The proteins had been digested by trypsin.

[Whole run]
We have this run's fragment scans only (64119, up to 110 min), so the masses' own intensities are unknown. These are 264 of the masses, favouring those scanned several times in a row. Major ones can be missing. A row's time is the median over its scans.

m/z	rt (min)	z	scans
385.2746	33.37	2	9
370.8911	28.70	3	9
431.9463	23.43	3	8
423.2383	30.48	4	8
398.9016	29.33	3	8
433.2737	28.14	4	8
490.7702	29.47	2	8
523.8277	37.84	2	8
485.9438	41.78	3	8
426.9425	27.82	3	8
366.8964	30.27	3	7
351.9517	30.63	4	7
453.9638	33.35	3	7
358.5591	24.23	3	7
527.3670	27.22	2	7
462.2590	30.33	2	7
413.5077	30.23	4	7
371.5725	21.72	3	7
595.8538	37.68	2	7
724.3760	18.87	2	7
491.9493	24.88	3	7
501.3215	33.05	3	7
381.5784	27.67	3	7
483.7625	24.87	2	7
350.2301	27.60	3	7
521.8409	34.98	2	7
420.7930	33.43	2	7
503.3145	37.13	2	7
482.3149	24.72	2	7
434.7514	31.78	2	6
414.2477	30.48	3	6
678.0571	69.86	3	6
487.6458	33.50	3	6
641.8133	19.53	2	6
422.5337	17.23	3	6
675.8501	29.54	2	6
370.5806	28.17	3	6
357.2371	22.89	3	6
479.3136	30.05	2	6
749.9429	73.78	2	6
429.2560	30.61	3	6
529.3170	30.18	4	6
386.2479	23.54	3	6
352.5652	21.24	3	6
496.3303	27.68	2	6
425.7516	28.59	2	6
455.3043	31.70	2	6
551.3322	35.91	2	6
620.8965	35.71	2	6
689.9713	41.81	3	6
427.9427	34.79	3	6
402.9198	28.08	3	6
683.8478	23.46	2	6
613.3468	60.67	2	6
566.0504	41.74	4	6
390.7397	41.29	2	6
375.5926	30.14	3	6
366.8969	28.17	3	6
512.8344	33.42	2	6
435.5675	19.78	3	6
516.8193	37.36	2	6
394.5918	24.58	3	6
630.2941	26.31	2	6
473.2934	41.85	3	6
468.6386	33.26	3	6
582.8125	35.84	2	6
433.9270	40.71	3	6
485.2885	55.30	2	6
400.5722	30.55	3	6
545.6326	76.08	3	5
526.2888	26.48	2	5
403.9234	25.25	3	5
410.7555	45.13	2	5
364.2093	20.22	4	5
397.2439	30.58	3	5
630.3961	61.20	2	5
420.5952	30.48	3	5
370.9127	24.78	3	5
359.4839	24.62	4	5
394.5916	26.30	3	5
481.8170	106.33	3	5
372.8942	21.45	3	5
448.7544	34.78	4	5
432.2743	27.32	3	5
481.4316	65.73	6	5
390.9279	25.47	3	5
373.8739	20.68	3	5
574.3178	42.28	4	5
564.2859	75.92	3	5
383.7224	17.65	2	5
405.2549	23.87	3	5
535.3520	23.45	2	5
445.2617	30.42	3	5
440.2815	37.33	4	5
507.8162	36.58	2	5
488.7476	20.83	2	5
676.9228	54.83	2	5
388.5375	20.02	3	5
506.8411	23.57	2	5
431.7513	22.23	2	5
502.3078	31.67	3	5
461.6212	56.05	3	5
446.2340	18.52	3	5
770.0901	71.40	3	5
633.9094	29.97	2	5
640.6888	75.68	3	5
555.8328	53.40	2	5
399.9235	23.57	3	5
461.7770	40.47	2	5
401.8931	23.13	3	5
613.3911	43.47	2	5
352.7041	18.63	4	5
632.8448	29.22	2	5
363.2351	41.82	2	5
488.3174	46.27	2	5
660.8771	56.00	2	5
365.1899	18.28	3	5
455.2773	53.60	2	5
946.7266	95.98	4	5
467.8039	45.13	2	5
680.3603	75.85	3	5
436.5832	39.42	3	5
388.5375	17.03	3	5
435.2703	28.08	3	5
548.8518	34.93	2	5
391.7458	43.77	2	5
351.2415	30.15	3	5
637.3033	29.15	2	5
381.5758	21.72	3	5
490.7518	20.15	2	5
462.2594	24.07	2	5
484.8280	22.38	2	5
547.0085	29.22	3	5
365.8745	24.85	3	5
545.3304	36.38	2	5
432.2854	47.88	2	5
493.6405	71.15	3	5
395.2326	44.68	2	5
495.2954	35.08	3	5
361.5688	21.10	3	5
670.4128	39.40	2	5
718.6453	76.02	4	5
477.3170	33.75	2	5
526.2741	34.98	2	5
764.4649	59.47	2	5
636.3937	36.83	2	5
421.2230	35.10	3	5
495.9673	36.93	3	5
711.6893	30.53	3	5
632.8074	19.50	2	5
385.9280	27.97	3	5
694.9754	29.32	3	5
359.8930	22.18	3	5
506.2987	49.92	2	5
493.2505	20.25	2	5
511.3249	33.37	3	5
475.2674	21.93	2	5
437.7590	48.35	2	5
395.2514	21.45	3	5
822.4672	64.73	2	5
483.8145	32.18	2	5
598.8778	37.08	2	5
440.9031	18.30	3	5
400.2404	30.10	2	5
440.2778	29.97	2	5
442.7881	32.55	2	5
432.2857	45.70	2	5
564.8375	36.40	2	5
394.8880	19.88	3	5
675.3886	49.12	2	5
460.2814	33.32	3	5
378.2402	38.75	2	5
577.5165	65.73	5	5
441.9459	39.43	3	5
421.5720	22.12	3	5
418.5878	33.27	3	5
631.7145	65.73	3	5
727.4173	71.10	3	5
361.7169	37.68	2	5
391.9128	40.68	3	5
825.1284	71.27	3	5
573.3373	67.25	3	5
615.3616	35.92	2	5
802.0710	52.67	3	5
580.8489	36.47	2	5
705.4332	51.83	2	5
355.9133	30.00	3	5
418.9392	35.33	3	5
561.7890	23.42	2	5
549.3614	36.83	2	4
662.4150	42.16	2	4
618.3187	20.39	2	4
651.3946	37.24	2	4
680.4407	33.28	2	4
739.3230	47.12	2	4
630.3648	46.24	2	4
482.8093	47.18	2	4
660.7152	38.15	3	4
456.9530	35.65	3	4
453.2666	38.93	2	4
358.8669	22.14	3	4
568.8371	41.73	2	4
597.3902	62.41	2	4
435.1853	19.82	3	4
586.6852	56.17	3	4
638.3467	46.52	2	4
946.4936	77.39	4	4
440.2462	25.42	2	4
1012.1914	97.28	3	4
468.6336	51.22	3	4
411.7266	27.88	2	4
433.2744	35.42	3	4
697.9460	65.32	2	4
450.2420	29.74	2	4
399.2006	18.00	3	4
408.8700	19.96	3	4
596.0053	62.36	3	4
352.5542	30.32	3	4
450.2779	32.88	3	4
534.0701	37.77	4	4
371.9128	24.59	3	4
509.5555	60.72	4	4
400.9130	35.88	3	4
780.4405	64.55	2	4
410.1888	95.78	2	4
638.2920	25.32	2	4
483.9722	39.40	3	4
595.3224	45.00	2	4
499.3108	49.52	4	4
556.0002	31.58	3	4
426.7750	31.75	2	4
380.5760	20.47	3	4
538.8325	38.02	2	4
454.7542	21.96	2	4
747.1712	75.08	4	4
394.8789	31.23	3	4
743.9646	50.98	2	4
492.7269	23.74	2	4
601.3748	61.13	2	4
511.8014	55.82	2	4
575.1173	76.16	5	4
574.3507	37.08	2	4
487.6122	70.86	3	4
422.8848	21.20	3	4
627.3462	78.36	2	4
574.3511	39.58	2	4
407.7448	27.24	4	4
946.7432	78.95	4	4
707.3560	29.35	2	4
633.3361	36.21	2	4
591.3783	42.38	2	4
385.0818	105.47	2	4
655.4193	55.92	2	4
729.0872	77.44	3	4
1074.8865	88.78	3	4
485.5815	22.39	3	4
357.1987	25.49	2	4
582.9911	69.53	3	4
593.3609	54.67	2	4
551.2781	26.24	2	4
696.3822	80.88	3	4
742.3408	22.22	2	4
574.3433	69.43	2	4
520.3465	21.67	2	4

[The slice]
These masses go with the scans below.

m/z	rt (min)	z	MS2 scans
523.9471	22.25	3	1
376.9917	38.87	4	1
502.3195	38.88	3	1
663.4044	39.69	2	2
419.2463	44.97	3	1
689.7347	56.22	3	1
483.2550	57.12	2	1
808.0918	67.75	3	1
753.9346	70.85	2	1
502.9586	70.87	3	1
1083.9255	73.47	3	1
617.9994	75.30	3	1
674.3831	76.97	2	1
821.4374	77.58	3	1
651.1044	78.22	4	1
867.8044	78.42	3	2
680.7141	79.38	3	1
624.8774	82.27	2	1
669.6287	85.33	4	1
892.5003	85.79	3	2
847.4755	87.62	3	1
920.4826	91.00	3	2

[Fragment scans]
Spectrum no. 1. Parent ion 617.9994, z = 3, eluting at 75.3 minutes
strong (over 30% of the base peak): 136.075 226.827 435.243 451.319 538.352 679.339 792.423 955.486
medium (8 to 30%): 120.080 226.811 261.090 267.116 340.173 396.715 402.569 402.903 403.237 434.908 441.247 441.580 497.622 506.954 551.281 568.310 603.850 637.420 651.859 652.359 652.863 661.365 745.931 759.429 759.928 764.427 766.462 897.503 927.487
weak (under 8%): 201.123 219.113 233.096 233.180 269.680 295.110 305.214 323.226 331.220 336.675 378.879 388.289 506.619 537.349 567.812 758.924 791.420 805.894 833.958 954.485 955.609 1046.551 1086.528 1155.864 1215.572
Labelled peaks: 451.319 [y1 +K[TMTpro]] | 538.352 [y2 +S] | 269.680 [y2^2] | 637.420 [y3 +V] | 766.462 [y4 +E] | 897.503 [y5 +M] | 551.281 [b2 +[TMTpro]-MD] | 679.339 [b3 +Q] | 792.423 [b4 +L] | 955.486 [b5 +Y] | 1086.528 [b6 +M] | 1215.572 [b7 +E] | 764.427 [a4] | 927.487 [a5] | 233.096 [internal ME-CO] | 261.090 [internal ME] | 267.116 [internal YM-CO] | 295.110 [internal YM] | 136.075 [immonium Y] | 305.214 [tag ion]
ID: [TMTpro]-MDQLYMEVSK[TMTpro]
Match probability: 99%
Other candidates: none close

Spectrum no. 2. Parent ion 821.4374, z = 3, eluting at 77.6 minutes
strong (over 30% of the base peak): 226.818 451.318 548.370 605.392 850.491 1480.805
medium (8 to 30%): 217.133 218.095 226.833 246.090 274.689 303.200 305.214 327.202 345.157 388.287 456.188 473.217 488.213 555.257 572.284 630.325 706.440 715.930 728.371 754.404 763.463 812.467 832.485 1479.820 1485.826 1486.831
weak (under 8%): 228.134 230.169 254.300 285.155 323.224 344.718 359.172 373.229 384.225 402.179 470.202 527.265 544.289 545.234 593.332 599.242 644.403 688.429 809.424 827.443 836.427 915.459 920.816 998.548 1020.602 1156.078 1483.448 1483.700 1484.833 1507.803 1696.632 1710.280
Labelled peaks: 451.318 [y1 +K[TMTpro]] | 548.370 [y2 +P] | 274.689 [y2^2] | 605.392 [y3 +G] | 303.200 [y3^2] | 706.440 [y4 +T] | 763.463 [y5 +G] | 850.491 [y6 +S] | 1020.602 [y8 +GL] | 1507.803 [y13] | 754.404 [y13^2] | 246.090 [b2 +NM] | 345.157 [b3 +V] | 402.179 [b4 +G] | 473.217 [b5 +A] | 572.284 [b6 +V] | 728.371 [b8 +VG] | 827.443 [b9 +V] | 688.429 [y4-H2O] | 344.718 [y4-H2O^2] | 373.229 [y5-H2O^2] | 832.485 [y6-H2O] | 456.188 [b5-NH3] | 555.257 [b6-NH3] | 809.424 [b9-H2O] | 218.095 [a2] | 544.289 [a6] | 228.134 [internal VQ] | 285.155 [internal GVQ] | 327.202 [internal VGAV] | 359.172 [internal MVGA] | 384.225 [internal VGVQ] | 488.213 [internal PFGGE] | 545.234 [internal PFGGEG] | 305.214 [tag ion]
ID: NMVGAVVGVQPFGGEGLSGTGPK[TMTpro]
Match probability: 99%
Other candidates: none close

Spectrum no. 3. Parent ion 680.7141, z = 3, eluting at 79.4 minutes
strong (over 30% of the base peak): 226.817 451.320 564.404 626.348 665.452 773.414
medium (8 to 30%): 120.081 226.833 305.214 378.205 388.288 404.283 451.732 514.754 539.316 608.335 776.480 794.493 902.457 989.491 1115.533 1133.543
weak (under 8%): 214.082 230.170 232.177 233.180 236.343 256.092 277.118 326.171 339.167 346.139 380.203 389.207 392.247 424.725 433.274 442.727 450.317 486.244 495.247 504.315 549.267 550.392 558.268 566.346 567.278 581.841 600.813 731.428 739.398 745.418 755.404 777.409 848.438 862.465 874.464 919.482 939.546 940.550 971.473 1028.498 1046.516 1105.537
Labelled peaks: 451.320 [y1 +K[TMTpro]] | 564.404 [y2 +L] | 665.452 [y3 +T] | 794.493 [y4 +E] | 392.247 [b1 +[TMTpro]-S] | 539.316 [b2 +F] | 626.348 [b3 +S] | 773.414 [b4 +F] | 902.457 [b5 +E] | 989.491 [b6 +S] | 1046.516 [b7 +G] | 1133.543 [b8 +S] | 776.480 [y4-H2O] | 608.335 [b3-H2O] | 755.404 [b4-H2O] | 971.473 [b6-H2O] | 1028.498 [b7-H2O] | 1115.533 [b8-H2O] | 745.418 [a4] | 874.464 [a5] | 277.118 [internal FE] | 120.081 [immonium F] | 305.214 [tag ion]
ID: [TMTpro]-SFSFESGSLETLK[TMTpro]
Match probability: 90%
Other candidates: none close

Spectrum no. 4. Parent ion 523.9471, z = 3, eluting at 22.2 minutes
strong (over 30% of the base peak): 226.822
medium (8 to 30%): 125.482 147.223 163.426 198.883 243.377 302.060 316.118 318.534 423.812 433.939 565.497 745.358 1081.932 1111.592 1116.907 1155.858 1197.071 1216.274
Labelled peaks: no assignments
ID: unassigned

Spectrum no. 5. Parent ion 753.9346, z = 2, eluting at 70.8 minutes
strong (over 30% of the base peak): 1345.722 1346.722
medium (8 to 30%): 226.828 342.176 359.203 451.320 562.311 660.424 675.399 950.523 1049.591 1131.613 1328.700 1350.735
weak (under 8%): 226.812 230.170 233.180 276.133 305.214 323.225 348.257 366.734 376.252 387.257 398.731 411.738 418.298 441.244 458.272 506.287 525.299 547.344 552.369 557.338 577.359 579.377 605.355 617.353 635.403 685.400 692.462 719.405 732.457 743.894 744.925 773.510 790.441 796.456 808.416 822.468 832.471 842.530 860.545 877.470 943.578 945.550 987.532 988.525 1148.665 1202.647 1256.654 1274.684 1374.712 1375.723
Labelled peaks: 359.203 [y3 +PSR] | 458.272 [y4 +V] | 557.338 [y5 +V] | 685.400 [y6 +Q] | 832.471 [y7 +F] | 945.550 [y8 +I] | 1131.613 [y10 +GE] | 376.252 [b1 +[TMTpro]-A] | 562.311 [b3 +GE] | 675.399 [b4 +I] | 822.468 [b5 +F] | 950.523 [b6 +Q] | 1049.591 [b7 +V] | 1148.665 [b8 +V] | 342.176 [y3-NH3] | 441.244 [y4-NH3] | 348.257 [a1] | 744.925 [prec-H2O^2] | 305.214 [tag ion]
ID: [TMTpro]-AGEIFQVVPSR
Match probability: 99%
Other candidates: none close

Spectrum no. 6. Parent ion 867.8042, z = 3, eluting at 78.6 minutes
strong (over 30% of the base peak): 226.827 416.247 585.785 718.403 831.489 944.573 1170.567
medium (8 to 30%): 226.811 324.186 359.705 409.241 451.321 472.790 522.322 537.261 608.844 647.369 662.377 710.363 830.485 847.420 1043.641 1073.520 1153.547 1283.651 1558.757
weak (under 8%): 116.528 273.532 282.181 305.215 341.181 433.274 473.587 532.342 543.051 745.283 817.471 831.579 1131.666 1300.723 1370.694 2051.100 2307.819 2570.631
Labelled peaks: 710.363 [y5] | 847.420 [y6 +H] | 1073.520 [y8 +PE] | 537.261 [y8^2] | 1170.567 [y9 +P] | 585.785 [y9^2] | 1283.651 [y10 +L] | 1370.694 [y11 +S] | 1558.757 [y13 +ST] | 433.274 [b1 +[TMTpro]-Q] | 532.342 [b2 +V] | 647.369 [b3 +D] | 718.403 [b4 +A] | 831.489 [b5 +I] | 944.573 [b6 +I] | 1043.641 [b7 +V] | 1153.547 [y9-NH3] | 305.215 [tag ion]
ID: [TMTpro]-QVDAIIVSTSLPPEHPFYQR
Match probability: 99%
Other candidates: none close

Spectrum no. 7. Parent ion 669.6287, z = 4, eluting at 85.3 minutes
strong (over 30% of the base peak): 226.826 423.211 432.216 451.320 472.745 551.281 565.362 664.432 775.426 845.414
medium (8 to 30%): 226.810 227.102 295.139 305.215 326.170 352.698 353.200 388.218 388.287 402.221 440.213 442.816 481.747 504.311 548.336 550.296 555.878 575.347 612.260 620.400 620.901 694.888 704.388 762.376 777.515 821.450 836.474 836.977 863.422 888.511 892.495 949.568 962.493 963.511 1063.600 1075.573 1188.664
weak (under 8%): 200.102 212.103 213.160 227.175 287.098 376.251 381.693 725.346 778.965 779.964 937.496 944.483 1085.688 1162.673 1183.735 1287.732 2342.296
Labelled peaks: 451.320 [y1 +K[TMTpro]] | 565.362 [y2 +N] | 664.432 [y3 +V] | 777.515 [y4 +L] | 949.568 [y6 +GD] | 1063.600 [y7 +N] | 1162.673 [y8 +V] | 694.888 [y10^2 +PE] | 551.281 [b2 +[TMTpro]-MD] | 762.376 [b4 +PN] | 863.422 [b5 +T] | 962.493 [b6 +V] | 1075.573 [b7 +L] | 1188.664 [b8 +I] | 1287.732 [b9 +V] | 548.336 [y2-NH3] | 845.414 [b5-H2O] | 944.483 [b6-H2O] | 287.098 [internal NGD] | 326.170 [internal VPE] | 440.213 [internal PEVN] | 612.260 [internal PEVNGD] | 305.215 [tag ion]
ID: [TMTpro]-MDPNTVLIVPEVNGDLVNK[TMTpro]
Match probability: 99%
Other candidates: none close

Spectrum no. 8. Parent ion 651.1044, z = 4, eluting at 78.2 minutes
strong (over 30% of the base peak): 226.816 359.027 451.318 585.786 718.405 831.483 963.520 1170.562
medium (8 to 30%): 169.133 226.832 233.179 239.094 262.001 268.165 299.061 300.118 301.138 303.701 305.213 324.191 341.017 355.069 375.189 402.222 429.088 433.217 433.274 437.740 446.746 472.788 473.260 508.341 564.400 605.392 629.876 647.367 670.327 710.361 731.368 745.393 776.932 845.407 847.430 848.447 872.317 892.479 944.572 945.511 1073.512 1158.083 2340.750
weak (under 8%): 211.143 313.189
The same neutral mass as scan 6, at another charge and at about the same time. Shared peaks include scan 6's b3, b4, b5, b6, y5, y8, y9 and y9^2.
Labelled peaks: 710.361 [y5] | 1073.512 [y8 +PEH] | 1170.562 [y9 +P] | 585.786 [y9^2] | 433.274 [b1 +[TMTpro]-Q] | 647.367 [b3 +VD] | 718.405 [b4 +A] | 831.483 [b5 +I] | 944.572 [b6 +I] | 375.189 [internal VSTS] | 305.213 [tag ion]
ID: [TMTpro]-QVDAIIVSTSLPPEHPFYQR
Match probability: 90%
Other candidates: none close

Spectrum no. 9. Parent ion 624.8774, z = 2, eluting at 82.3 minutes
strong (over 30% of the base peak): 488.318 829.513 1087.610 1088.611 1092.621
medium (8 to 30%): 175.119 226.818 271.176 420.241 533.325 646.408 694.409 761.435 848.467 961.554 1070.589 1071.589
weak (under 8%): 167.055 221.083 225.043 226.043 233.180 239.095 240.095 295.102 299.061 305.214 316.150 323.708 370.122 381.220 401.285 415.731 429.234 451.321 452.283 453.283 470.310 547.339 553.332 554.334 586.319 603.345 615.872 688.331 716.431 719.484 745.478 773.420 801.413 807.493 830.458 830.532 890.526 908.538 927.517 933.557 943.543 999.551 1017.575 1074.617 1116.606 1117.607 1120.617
Labelled peaks: 175.119 [y1 +R] | 401.285 [y3 +II] | 488.318 [y4 +S] | 603.345 [y5 +D] | 716.431 [y6 +I] | 829.513 [y7 +L] | 420.241 [b1 +[TMTpro]-D] | 533.325 [b2 +L] | 646.408 [b3 +I] | 761.435 [b4 +D] | 848.467 [b5 +S] | 961.554 [b6 +I] | 271.176 [y2-NH3] | 470.310 [y4-H2O] | 586.319 [y5-NH3] | 830.458 [b5-H2O] | 943.543 [b6-H2O] | 933.557 [a6] | 615.872 [prec-H2O^2] | 316.150 [internal IDS] | 429.234 [internal LIDS] | 305.214 [tag ion]
ID: [TMTpro]-DLIDSIIR
Match probability: 99%
Other candidates: none close

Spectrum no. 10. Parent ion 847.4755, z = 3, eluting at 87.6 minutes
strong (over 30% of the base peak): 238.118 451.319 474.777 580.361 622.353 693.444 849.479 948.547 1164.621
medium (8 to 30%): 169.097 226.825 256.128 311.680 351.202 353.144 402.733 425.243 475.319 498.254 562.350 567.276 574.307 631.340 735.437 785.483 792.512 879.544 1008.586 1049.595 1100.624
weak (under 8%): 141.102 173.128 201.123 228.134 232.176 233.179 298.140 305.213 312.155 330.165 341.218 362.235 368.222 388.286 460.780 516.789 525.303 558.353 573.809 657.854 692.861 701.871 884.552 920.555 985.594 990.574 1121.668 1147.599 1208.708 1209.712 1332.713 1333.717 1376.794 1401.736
Labelled peaks: 451.319 [y1 +K[TMTpro]] | 580.361 [y2 +E] | 693.444 [y3 +L] | 792.512 [y4 +V] | 879.544 [y5 +S] | 1008.586 [y6 +E] | 1121.668 [y7 +I] | 1208.708 [y8 +S] | 1376.794 [y10 +PA] | 362.235 [b1 +[TMTpro]-G] | 475.319 [b2 +L] | 622.353 [b3 +M[Oxidation]] | 735.437 [b4 +L] | 849.479 [b5 +N] | 948.547 [b6 +V] | 1049.595 [b7 +T] | 1164.621 [b8 +D] | 1332.713 [b10 +PA] | 562.350 [y2-H2O] | 990.574 [y6-H2O] | 558.353 [b3-CH4SO] | 785.483 [b5-CH4SO] | 884.552 [b6-CH4SO] | 985.594 [b7-CH4SO] | 1100.624 [b8-CH4SO] | 1147.599 [b8-NH3] | 1401.736 [b11-H2O] | 920.555 [a6] | 141.102 [internal PA-CO] | 169.097 [internal PA] | 173.128 [internal VT-CO] | 201.123 [internal VT] | 228.134 [internal LN] | 238.118 [internal PAS-H2O] | 256.128 [internal PAS] | 312.155 [internal SIE-H2O] | 330.165 [internal SIE] | 498.254 [internal PASIE] | 305.213 [tag ion] | 1209.712 [y8 M+1] | 1333.717 [b10 M+1]
ID: [TMTpro]-GLM[Oxidation]LNVTDPASIESVLEK[TMTpro]
Match probability: 99%
Other candidates: none close

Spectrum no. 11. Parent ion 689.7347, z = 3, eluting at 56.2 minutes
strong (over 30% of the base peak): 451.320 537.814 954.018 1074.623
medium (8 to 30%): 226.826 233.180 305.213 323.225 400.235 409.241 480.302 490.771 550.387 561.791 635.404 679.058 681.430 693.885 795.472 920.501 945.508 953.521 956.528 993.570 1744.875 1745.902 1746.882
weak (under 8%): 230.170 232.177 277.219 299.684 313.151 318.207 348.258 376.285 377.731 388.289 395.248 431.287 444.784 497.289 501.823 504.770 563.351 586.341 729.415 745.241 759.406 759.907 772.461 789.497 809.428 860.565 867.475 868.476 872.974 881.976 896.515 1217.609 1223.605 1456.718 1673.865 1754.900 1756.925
Labelled peaks: 451.320 [y1 +K[TMTpro]] | 550.387 [y2 +V] | 681.430 [y3 +M] | 795.472 [y4 +N] | 896.515 [y5 +T] | 993.570 [y6 +P] | 497.289 [y6^2] | 789.497 [b5] | 395.248 [b5^2] | 444.784 [b6^2 +V] | 480.302 [b7^2 +A] | 1074.623 [b8 +D] | 537.814 [b8^2] | 586.341 [b9^2 +P] | 693.885 [b11^2 +TN] | 759.406 [b12^2 +M] | 759.907 [y12-NH3^2] | 772.461 [b5-NH3] | 313.151 [internal PTN] | 305.213 [tag ion]
ID: [TMTpro]-RAGVTVADPTNMVK[TMTpro]
Match probability: 99%
Other candidates: none close

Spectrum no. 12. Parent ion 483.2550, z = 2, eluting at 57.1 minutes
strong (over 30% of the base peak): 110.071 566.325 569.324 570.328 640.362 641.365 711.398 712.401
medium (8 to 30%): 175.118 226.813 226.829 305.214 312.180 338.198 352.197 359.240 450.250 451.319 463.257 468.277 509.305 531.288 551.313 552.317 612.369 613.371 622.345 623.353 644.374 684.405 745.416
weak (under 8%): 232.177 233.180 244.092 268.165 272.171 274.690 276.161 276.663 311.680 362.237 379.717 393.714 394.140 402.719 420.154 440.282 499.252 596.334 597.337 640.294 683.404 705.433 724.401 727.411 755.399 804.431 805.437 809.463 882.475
Labelled peaks: no assignments
ID: not identified

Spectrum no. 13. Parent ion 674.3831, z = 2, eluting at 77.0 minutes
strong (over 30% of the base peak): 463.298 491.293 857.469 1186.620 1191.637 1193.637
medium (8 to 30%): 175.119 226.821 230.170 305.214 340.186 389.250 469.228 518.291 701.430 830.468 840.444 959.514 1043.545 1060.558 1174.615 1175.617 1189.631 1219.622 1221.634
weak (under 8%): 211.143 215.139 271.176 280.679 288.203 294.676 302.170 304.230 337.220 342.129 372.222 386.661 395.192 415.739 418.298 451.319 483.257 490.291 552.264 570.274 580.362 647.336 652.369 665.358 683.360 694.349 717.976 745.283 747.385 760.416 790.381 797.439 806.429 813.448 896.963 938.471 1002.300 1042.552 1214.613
Labelled peaks: 175.119 [y1 +R] | 288.203 [y2 +L] | 389.250 [y3 +T] | 518.291 [y4 +E] | 647.336 [y5 +E] | 760.416 [y6 +L] | 857.469 [y7 +P] | 491.293 [b1 +[TMTpro]-W] | 701.430 [b3 +PL] | 830.468 [b4 +E] | 959.514 [b5 +E] | 1060.558 [b6 +T] | 271.176 [y2-NH3] | 372.222 [y3-NH3] | 840.444 [y7-NH3] | 1042.552 [b6-H2O] | 463.298 [a1] | 340.186 [internal PLE] | 469.228 [internal PLEE] | 570.274 [internal PLEET] | 683.360 [internal PLEETL] | 305.214 [tag ion]
ID: [TMTpro]-WPLEETLR
Match probability: 99%
Other candidates: none close

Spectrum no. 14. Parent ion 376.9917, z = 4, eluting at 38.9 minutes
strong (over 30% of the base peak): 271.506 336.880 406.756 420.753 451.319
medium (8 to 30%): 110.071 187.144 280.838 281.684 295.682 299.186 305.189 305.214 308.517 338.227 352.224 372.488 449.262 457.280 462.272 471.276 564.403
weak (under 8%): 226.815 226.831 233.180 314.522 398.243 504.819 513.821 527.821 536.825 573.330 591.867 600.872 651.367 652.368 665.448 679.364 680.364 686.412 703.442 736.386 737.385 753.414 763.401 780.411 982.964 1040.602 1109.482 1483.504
Labelled peaks: 451.319 [y1 +K[TMTpro]] | 564.403 [y2 +I] | 665.448 [y3 +T] | 295.682 [b2^2 +[TMTpro]-RE] | 703.442 [b3 +L] | 352.224 [b3^2] | 420.753 [b4^2 +H] | 280.838 [b4^3] | 471.276 [b5^2 +T] | 314.522 [b5^3] | 527.821 [b6^2 +I] | 513.821 [y6-H2O^2] | 573.330 [b2-NH3] | 686.412 [b3-NH3] | 462.272 [b5-H2O^2] | 372.488 [prec-H2O^4] | 110.071 [immonium H] | 305.214 [tag ion]
ID: [TMTpro]-RELHTIK[TMTpro]
Match probability: 98%
Other candidates: none close

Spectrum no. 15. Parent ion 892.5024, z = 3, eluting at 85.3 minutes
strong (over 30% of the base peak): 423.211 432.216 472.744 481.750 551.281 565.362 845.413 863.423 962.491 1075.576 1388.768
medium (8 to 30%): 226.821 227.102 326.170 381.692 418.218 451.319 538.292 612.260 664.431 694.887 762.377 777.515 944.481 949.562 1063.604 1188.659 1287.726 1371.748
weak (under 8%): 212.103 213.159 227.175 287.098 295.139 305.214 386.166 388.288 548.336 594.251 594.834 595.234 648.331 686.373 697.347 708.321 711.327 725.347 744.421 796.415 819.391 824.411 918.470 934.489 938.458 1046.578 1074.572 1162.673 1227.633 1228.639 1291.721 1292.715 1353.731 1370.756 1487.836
The same neutral mass as scan 7, at another charge and at about the same time. The peaks in common include that scan's y1, y2, y3, y4, y6, y7, y8 and y10^2.
Labelled peaks: 451.319 [y1 +K[TMTpro]] | 565.362 [y2 +N] | 664.431 [y3 +V] | 777.515 [y4 +L] | 949.562 [y6 +GD] | 1063.604 [y7 +N] | 1162.673 [y8 +V] | 1291.721 [y9 +E] | 1388.768 [y10 +P] | 694.887 [y10^2] | 1487.836 [y11 +V] | 744.421 [y11^2] | 551.281 [b2 +[TMTpro]-MD] | 648.331 [b3 +P] | 762.377 [b4 +N] | 863.423 [b5 +T] | 962.491 [b6 +V] | 1075.576 [b7 +L] | 1188.659 [b8 +I] | 1287.726 [b9 +V] | 548.336 [y2-NH3] | 1046.578 [y7-NH3] | 1370.756 [y10-H2O] | 1371.748 [y10-NH3] | 686.373 [y10-NH3^2] | 845.413 [b5-H2O] | 944.481 [b6-H2O] | 212.103 [internal PN] | 213.159 [internal VL] | 227.102 [internal PE] | 227.175 [internal LI] | 287.098 [internal NGD] | 326.170 [internal VPE] | 386.166 [internal VNGD] | 612.260 [internal PEVNGD] | 305.214 [tag ion] | 1292.715 [y9 M+1]
ID: [TMTpro]-MDPNTVLIVPEVNGDLVNK[TMTpro]
Match probability: 99%
Other candidates: none close

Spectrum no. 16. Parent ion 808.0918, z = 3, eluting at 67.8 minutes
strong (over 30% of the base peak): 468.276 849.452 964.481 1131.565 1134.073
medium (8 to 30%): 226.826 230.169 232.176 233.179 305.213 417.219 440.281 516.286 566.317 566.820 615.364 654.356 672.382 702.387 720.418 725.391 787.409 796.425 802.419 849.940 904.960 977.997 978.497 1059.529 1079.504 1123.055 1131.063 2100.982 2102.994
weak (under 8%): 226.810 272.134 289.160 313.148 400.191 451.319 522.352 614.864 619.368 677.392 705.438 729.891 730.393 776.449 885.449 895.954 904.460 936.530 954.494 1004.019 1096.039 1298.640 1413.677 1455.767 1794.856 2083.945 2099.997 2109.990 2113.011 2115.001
Labelled peaks: 289.160 [y2 +NR] | 417.219 [y3 +Q] | 516.286 [y4 +V] | 702.387 [y6 +SV] | 849.452 [y7 +F] | 964.481 [y8 +D] | 1079.504 [y9 +D] | 977.997 [y14^2] | 468.276 [b1 +[TMTpro]-Y] | 654.356 [b2 +W] | 725.391 [b3 +A] | 796.425 [b4 +A] | 614.864 [b5^2 +K[TMTpro]] | 672.382 [b6^2 +D] | 729.891 [b7^2 +D] | 787.409 [b8^2 +D] | 904.460 [b10^2 +FS] | 272.134 [y2-NH3] | 400.191 [y3-NH3] | 895.954 [b10-NH3^2] | 440.281 [a1] | 802.419 [prec-NH3^3] | 619.368 [internal AK[TMTpro]D] | 305.213 [tag ion] | 730.393 [b7^2 M+1] | 904.960 [b10^2 M+1] | 978.497 [y14^2 M+1]
ID: [TMTpro]-YWAAK[TMTpro]DDDFSVVQNR
Match probability: 99%
Other candidates: none close

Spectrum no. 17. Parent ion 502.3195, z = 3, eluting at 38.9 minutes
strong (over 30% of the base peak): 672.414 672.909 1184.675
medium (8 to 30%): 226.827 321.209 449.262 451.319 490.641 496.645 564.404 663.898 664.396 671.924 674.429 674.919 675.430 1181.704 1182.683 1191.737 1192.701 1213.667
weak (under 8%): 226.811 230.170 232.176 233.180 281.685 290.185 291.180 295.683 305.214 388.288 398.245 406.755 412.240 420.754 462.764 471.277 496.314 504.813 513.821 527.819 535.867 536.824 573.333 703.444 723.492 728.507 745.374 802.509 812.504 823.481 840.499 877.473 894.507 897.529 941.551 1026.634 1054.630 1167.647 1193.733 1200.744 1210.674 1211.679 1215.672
Same neutral mass as scan 14, in a different charge state and at about the same time. Shared peaks include that scan's b2^2, b3, b4^2, b5^2, b6^2, y1 and y2.
Labelled peaks: 451.319 [y1 +K[TMTpro]] | 564.404 [y2 +I] | 802.509 [y4 +HT] | 295.683 [b2^2 +[TMTpro]-RE] | 703.444 [b3 +L] | 840.499 [b4 +H] | 420.754 [b4^2] | 941.551 [b5 +T] | 471.277 [b5^2] | 1054.630 [b6 +I] | 527.819 [b6^2] | 1026.634 [y6-H2O] | 513.821 [y6-H2O^2] | 573.333 [b2-NH3] | 823.481 [b4-NH3] | 412.240 [b4-NH3^2] | 462.764 [b5-NH3^2] | 812.504 [a4] | 496.314 [prec-H2O^3] | 496.645 [prec-NH3^3] | 305.214 [tag ion]
ID: [TMTpro]-RELHTIK[TMTpro]
Match probability: 98%
Other candidates: none close

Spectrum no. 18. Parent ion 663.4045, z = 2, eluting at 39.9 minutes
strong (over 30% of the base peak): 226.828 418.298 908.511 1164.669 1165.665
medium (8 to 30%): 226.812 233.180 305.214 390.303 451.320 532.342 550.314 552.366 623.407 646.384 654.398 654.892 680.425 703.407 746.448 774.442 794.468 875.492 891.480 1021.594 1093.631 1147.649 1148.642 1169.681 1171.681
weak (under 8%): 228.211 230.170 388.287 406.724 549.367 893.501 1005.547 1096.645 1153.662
Labelled peaks: 451.320 [y1 +K[TMTpro]] | 552.366 [y2 +T] | 623.407 [y3 +A] | 680.425 [y4 +G] | 794.468 [y5 +N] | 908.511 [y6 +N] | 418.298 [b1 +[TMTpro]-I] | 532.342 [b2 +N] | 646.384 [b3 +N] | 703.407 [b4 +G] | 774.442 [b5 +A] | 875.492 [b6 +T] | 891.480 [y6-NH3] | 390.303 [a1] | 746.448 [a5] | 654.398 [prec-H2O^2] | 654.892 [prec-NH3^2] | 305.214 [tag ion]
ID: [TMTpro]-INNGATK[TMTpro]
Match probability: 95%
Other candidates: none close

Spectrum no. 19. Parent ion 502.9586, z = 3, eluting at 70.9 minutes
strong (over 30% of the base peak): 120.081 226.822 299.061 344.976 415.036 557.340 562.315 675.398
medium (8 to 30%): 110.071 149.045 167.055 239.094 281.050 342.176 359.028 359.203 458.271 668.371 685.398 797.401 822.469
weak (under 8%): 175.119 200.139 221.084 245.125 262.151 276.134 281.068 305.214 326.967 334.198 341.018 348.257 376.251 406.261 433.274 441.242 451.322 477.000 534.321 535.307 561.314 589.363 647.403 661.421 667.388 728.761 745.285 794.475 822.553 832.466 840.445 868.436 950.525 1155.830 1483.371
Same neutral mass as scan 5, in a different charge state and at about the same time. Recurring here: scan 5's b4, b5, b6, y3, y4, y5, y6 and y7.
Labelled peaks: 175.119 [y1 +R] | 262.151 [y2 +S] | 359.203 [y3 +P] | 458.271 [y4 +V] | 557.340 [y5 +V] | 685.398 [y6 +Q] | 832.466 [y7 +F] | 376.251 [b1 +[TMTpro]-A] | 433.274 [b2 +G] | 562.315 [b3 +E] | 675.398 [b4 +I] | 822.469 [b5 +F] | 950.525 [b6 +Q] | 245.125 [y2-NH3] | 342.176 [y3-NH3] | 441.242 [y4-NH3] | 667.388 [y6-H2O] | 668.371 [y6-NH3] | 334.198 [y6-H2O^2] | 348.257 [a1] | 534.321 [a3] | 647.403 [a4] | 794.475 [a5] | 276.134 [internal FQ] | 120.081 [immonium F] | 305.214 [tag ion]
ID: [TMTpro]-AGEIFQVVPSR
Match probability: 99%
Other candidates: none close

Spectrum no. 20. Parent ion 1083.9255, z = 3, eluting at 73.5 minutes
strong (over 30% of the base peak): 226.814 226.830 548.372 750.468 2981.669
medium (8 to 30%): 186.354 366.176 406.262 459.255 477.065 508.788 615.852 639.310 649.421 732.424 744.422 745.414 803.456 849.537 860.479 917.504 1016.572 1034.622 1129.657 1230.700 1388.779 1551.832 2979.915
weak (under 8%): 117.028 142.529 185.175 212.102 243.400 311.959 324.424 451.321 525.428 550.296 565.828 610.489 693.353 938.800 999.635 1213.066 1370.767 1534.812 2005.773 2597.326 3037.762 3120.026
Labelled peaks: 451.321 [y1 +K[TMTpro]] | 548.372 [y2 +P] | 649.421 [y3 +T] | 750.468 [y4 +T] | 849.537 [y5 +V] | 1034.622 [y7 +NA] | 744.422 [y12^2] | 406.262 [b1 +[TMTpro]-T] | 732.424 [b5] | 803.456 [b6 +A] | 860.479 [b7 +G] | 917.504 [b8 +G] | 1016.572 [b9 +V] | 1129.657 [b10 +L] | 1230.700 [b11 +T] | 1388.779 [b13 +GT] | 1551.832 [b14 +Y] | 1370.767 [b13-H2O] | 212.102 [internal PN] | 366.176 [internal PNPG] | 550.296 [internal PNPGLA]
ID: [TMTpro]-TPTGAAGGVLTGTYPNPGLADNAVTTPK[TMTpro]
Match probability: 99%
Other candidates: none close

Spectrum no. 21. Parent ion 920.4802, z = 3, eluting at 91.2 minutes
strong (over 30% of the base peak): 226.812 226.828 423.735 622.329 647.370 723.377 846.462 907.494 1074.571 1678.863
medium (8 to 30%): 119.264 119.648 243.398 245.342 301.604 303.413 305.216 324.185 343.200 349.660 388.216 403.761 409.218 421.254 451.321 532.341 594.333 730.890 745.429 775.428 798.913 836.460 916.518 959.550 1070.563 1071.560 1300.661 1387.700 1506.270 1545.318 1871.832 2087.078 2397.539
Labelled peaks: 409.218 [y3 +FSR] | 622.329 [y6 +GGV] | 723.377 [y7 +T] | 836.460 [y8 +L] | 907.494 [y9 +A] | 1070.563 [y10 +Y] | 1300.661 [y12 +TE] | 1387.700 [y13 +S] | 532.341 [b2 +[TMTpro]-NL] | 647.370 [b3 +D] | 775.428 [b4 +Q] | 846.462 [b5 +A] | 959.550 [b6 +L] | 1074.571 [b7 +D] | 343.200 [internal ALTG] | 305.216 [tag ion] | 1071.560 [y10 M+1]
ID: [TMTpro]-NLDQALDIANSTEYALTGGVFSR
Match probability: 99%
Other candidates: none close

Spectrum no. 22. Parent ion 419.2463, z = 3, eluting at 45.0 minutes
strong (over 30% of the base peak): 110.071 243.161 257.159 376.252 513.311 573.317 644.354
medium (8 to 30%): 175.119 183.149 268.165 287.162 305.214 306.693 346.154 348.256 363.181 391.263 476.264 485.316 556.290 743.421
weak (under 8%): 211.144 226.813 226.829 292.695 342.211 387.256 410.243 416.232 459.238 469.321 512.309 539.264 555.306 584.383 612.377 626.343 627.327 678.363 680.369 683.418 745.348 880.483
Labelled peaks: 175.119 [y1 +R] | 363.181 [y3 +GM] | 476.264 [y4 +L] | 573.317 [y5 +P] | 287.162 [y5^2] | 644.354 [y6 +A] | 743.421 [y7 +V] | 880.483 [y8 +H] | 376.252 [b1 +[TMTpro]-A] | 513.311 [b2 +H] | 257.159 [b2^2] | 612.377 [b3 +V] | 306.693 [b3^2] | 683.418 [b4 +A] | 342.211 [b4^2] | 346.154 [y3-NH3] | 459.238 [y4-NH3] | 556.290 [y5-NH3] | 627.327 [y6-NH3] | 348.256 [a1] | 485.316 [a2] | 584.383 [a3] | 183.149 [internal PL-CO] | 211.144 [internal PL] | 268.165 [internal VAP] | 110.071 [immonium H] | 305.214 [tag ion]
ID: [TMTpro]-AHVAPLGMR
Match probability: 99%
Other candidates: none close

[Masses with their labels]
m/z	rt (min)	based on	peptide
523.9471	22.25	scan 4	unknown
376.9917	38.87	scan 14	[TMTpro]-RELHTIK[TMTpro]
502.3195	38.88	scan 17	[TMTpro]-RELHTIK[TMTpro]
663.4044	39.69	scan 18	[TMTpro]-INNGATK[TMTpro]
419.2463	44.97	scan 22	[TMTpro]-AHVAPLGMR
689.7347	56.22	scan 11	[TMTpro]-RAGVTVADPTNMVK[TMTpro]
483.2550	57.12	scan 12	unknown
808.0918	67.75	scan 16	[TMTpro]-YWAAK[TMTpro]DDDFSVVQNR
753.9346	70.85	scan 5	[TMTpro]-AGEIFQVVPSR
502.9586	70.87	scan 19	[TMTpro]-AGEIFQVVPSR
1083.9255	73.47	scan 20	[TMTpro]-TPTGAAGGVLTGTYPNPGLADNAVTTPK[TMTpro]
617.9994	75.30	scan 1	[TMTpro]-MDQLYMEVSK[TMTpro]
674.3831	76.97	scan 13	[TMTpro]-WPLEETLR
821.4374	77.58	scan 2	NMVGAVVGVQPFGGEGLSGTGPK[TMTpro]
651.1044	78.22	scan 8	[TMTpro]-QVDAIIVSTSLPPEHPFYQR
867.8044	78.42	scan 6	[TMTpro]-QVDAIIVSTSLPPEHPFYQR
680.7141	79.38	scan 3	[TMTpro]-SFSFESGSLETLK[TMTpro]
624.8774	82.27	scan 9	[TMTpro]-DLIDSIIR
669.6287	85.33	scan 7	[TMTpro]-MDPNTVLIVPEVNGDLVNK[TMTpro]
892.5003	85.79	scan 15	[TMTpro]-MDPNTVLIVPEVNGDLVNK[TMTpro]
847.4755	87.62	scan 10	[TMTpro]-GLM[Oxidation]LNVTDPASIESVLEK[TMTpro]
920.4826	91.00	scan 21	[TMTpro]-NLDQALDIANSTEYALTGGVFSR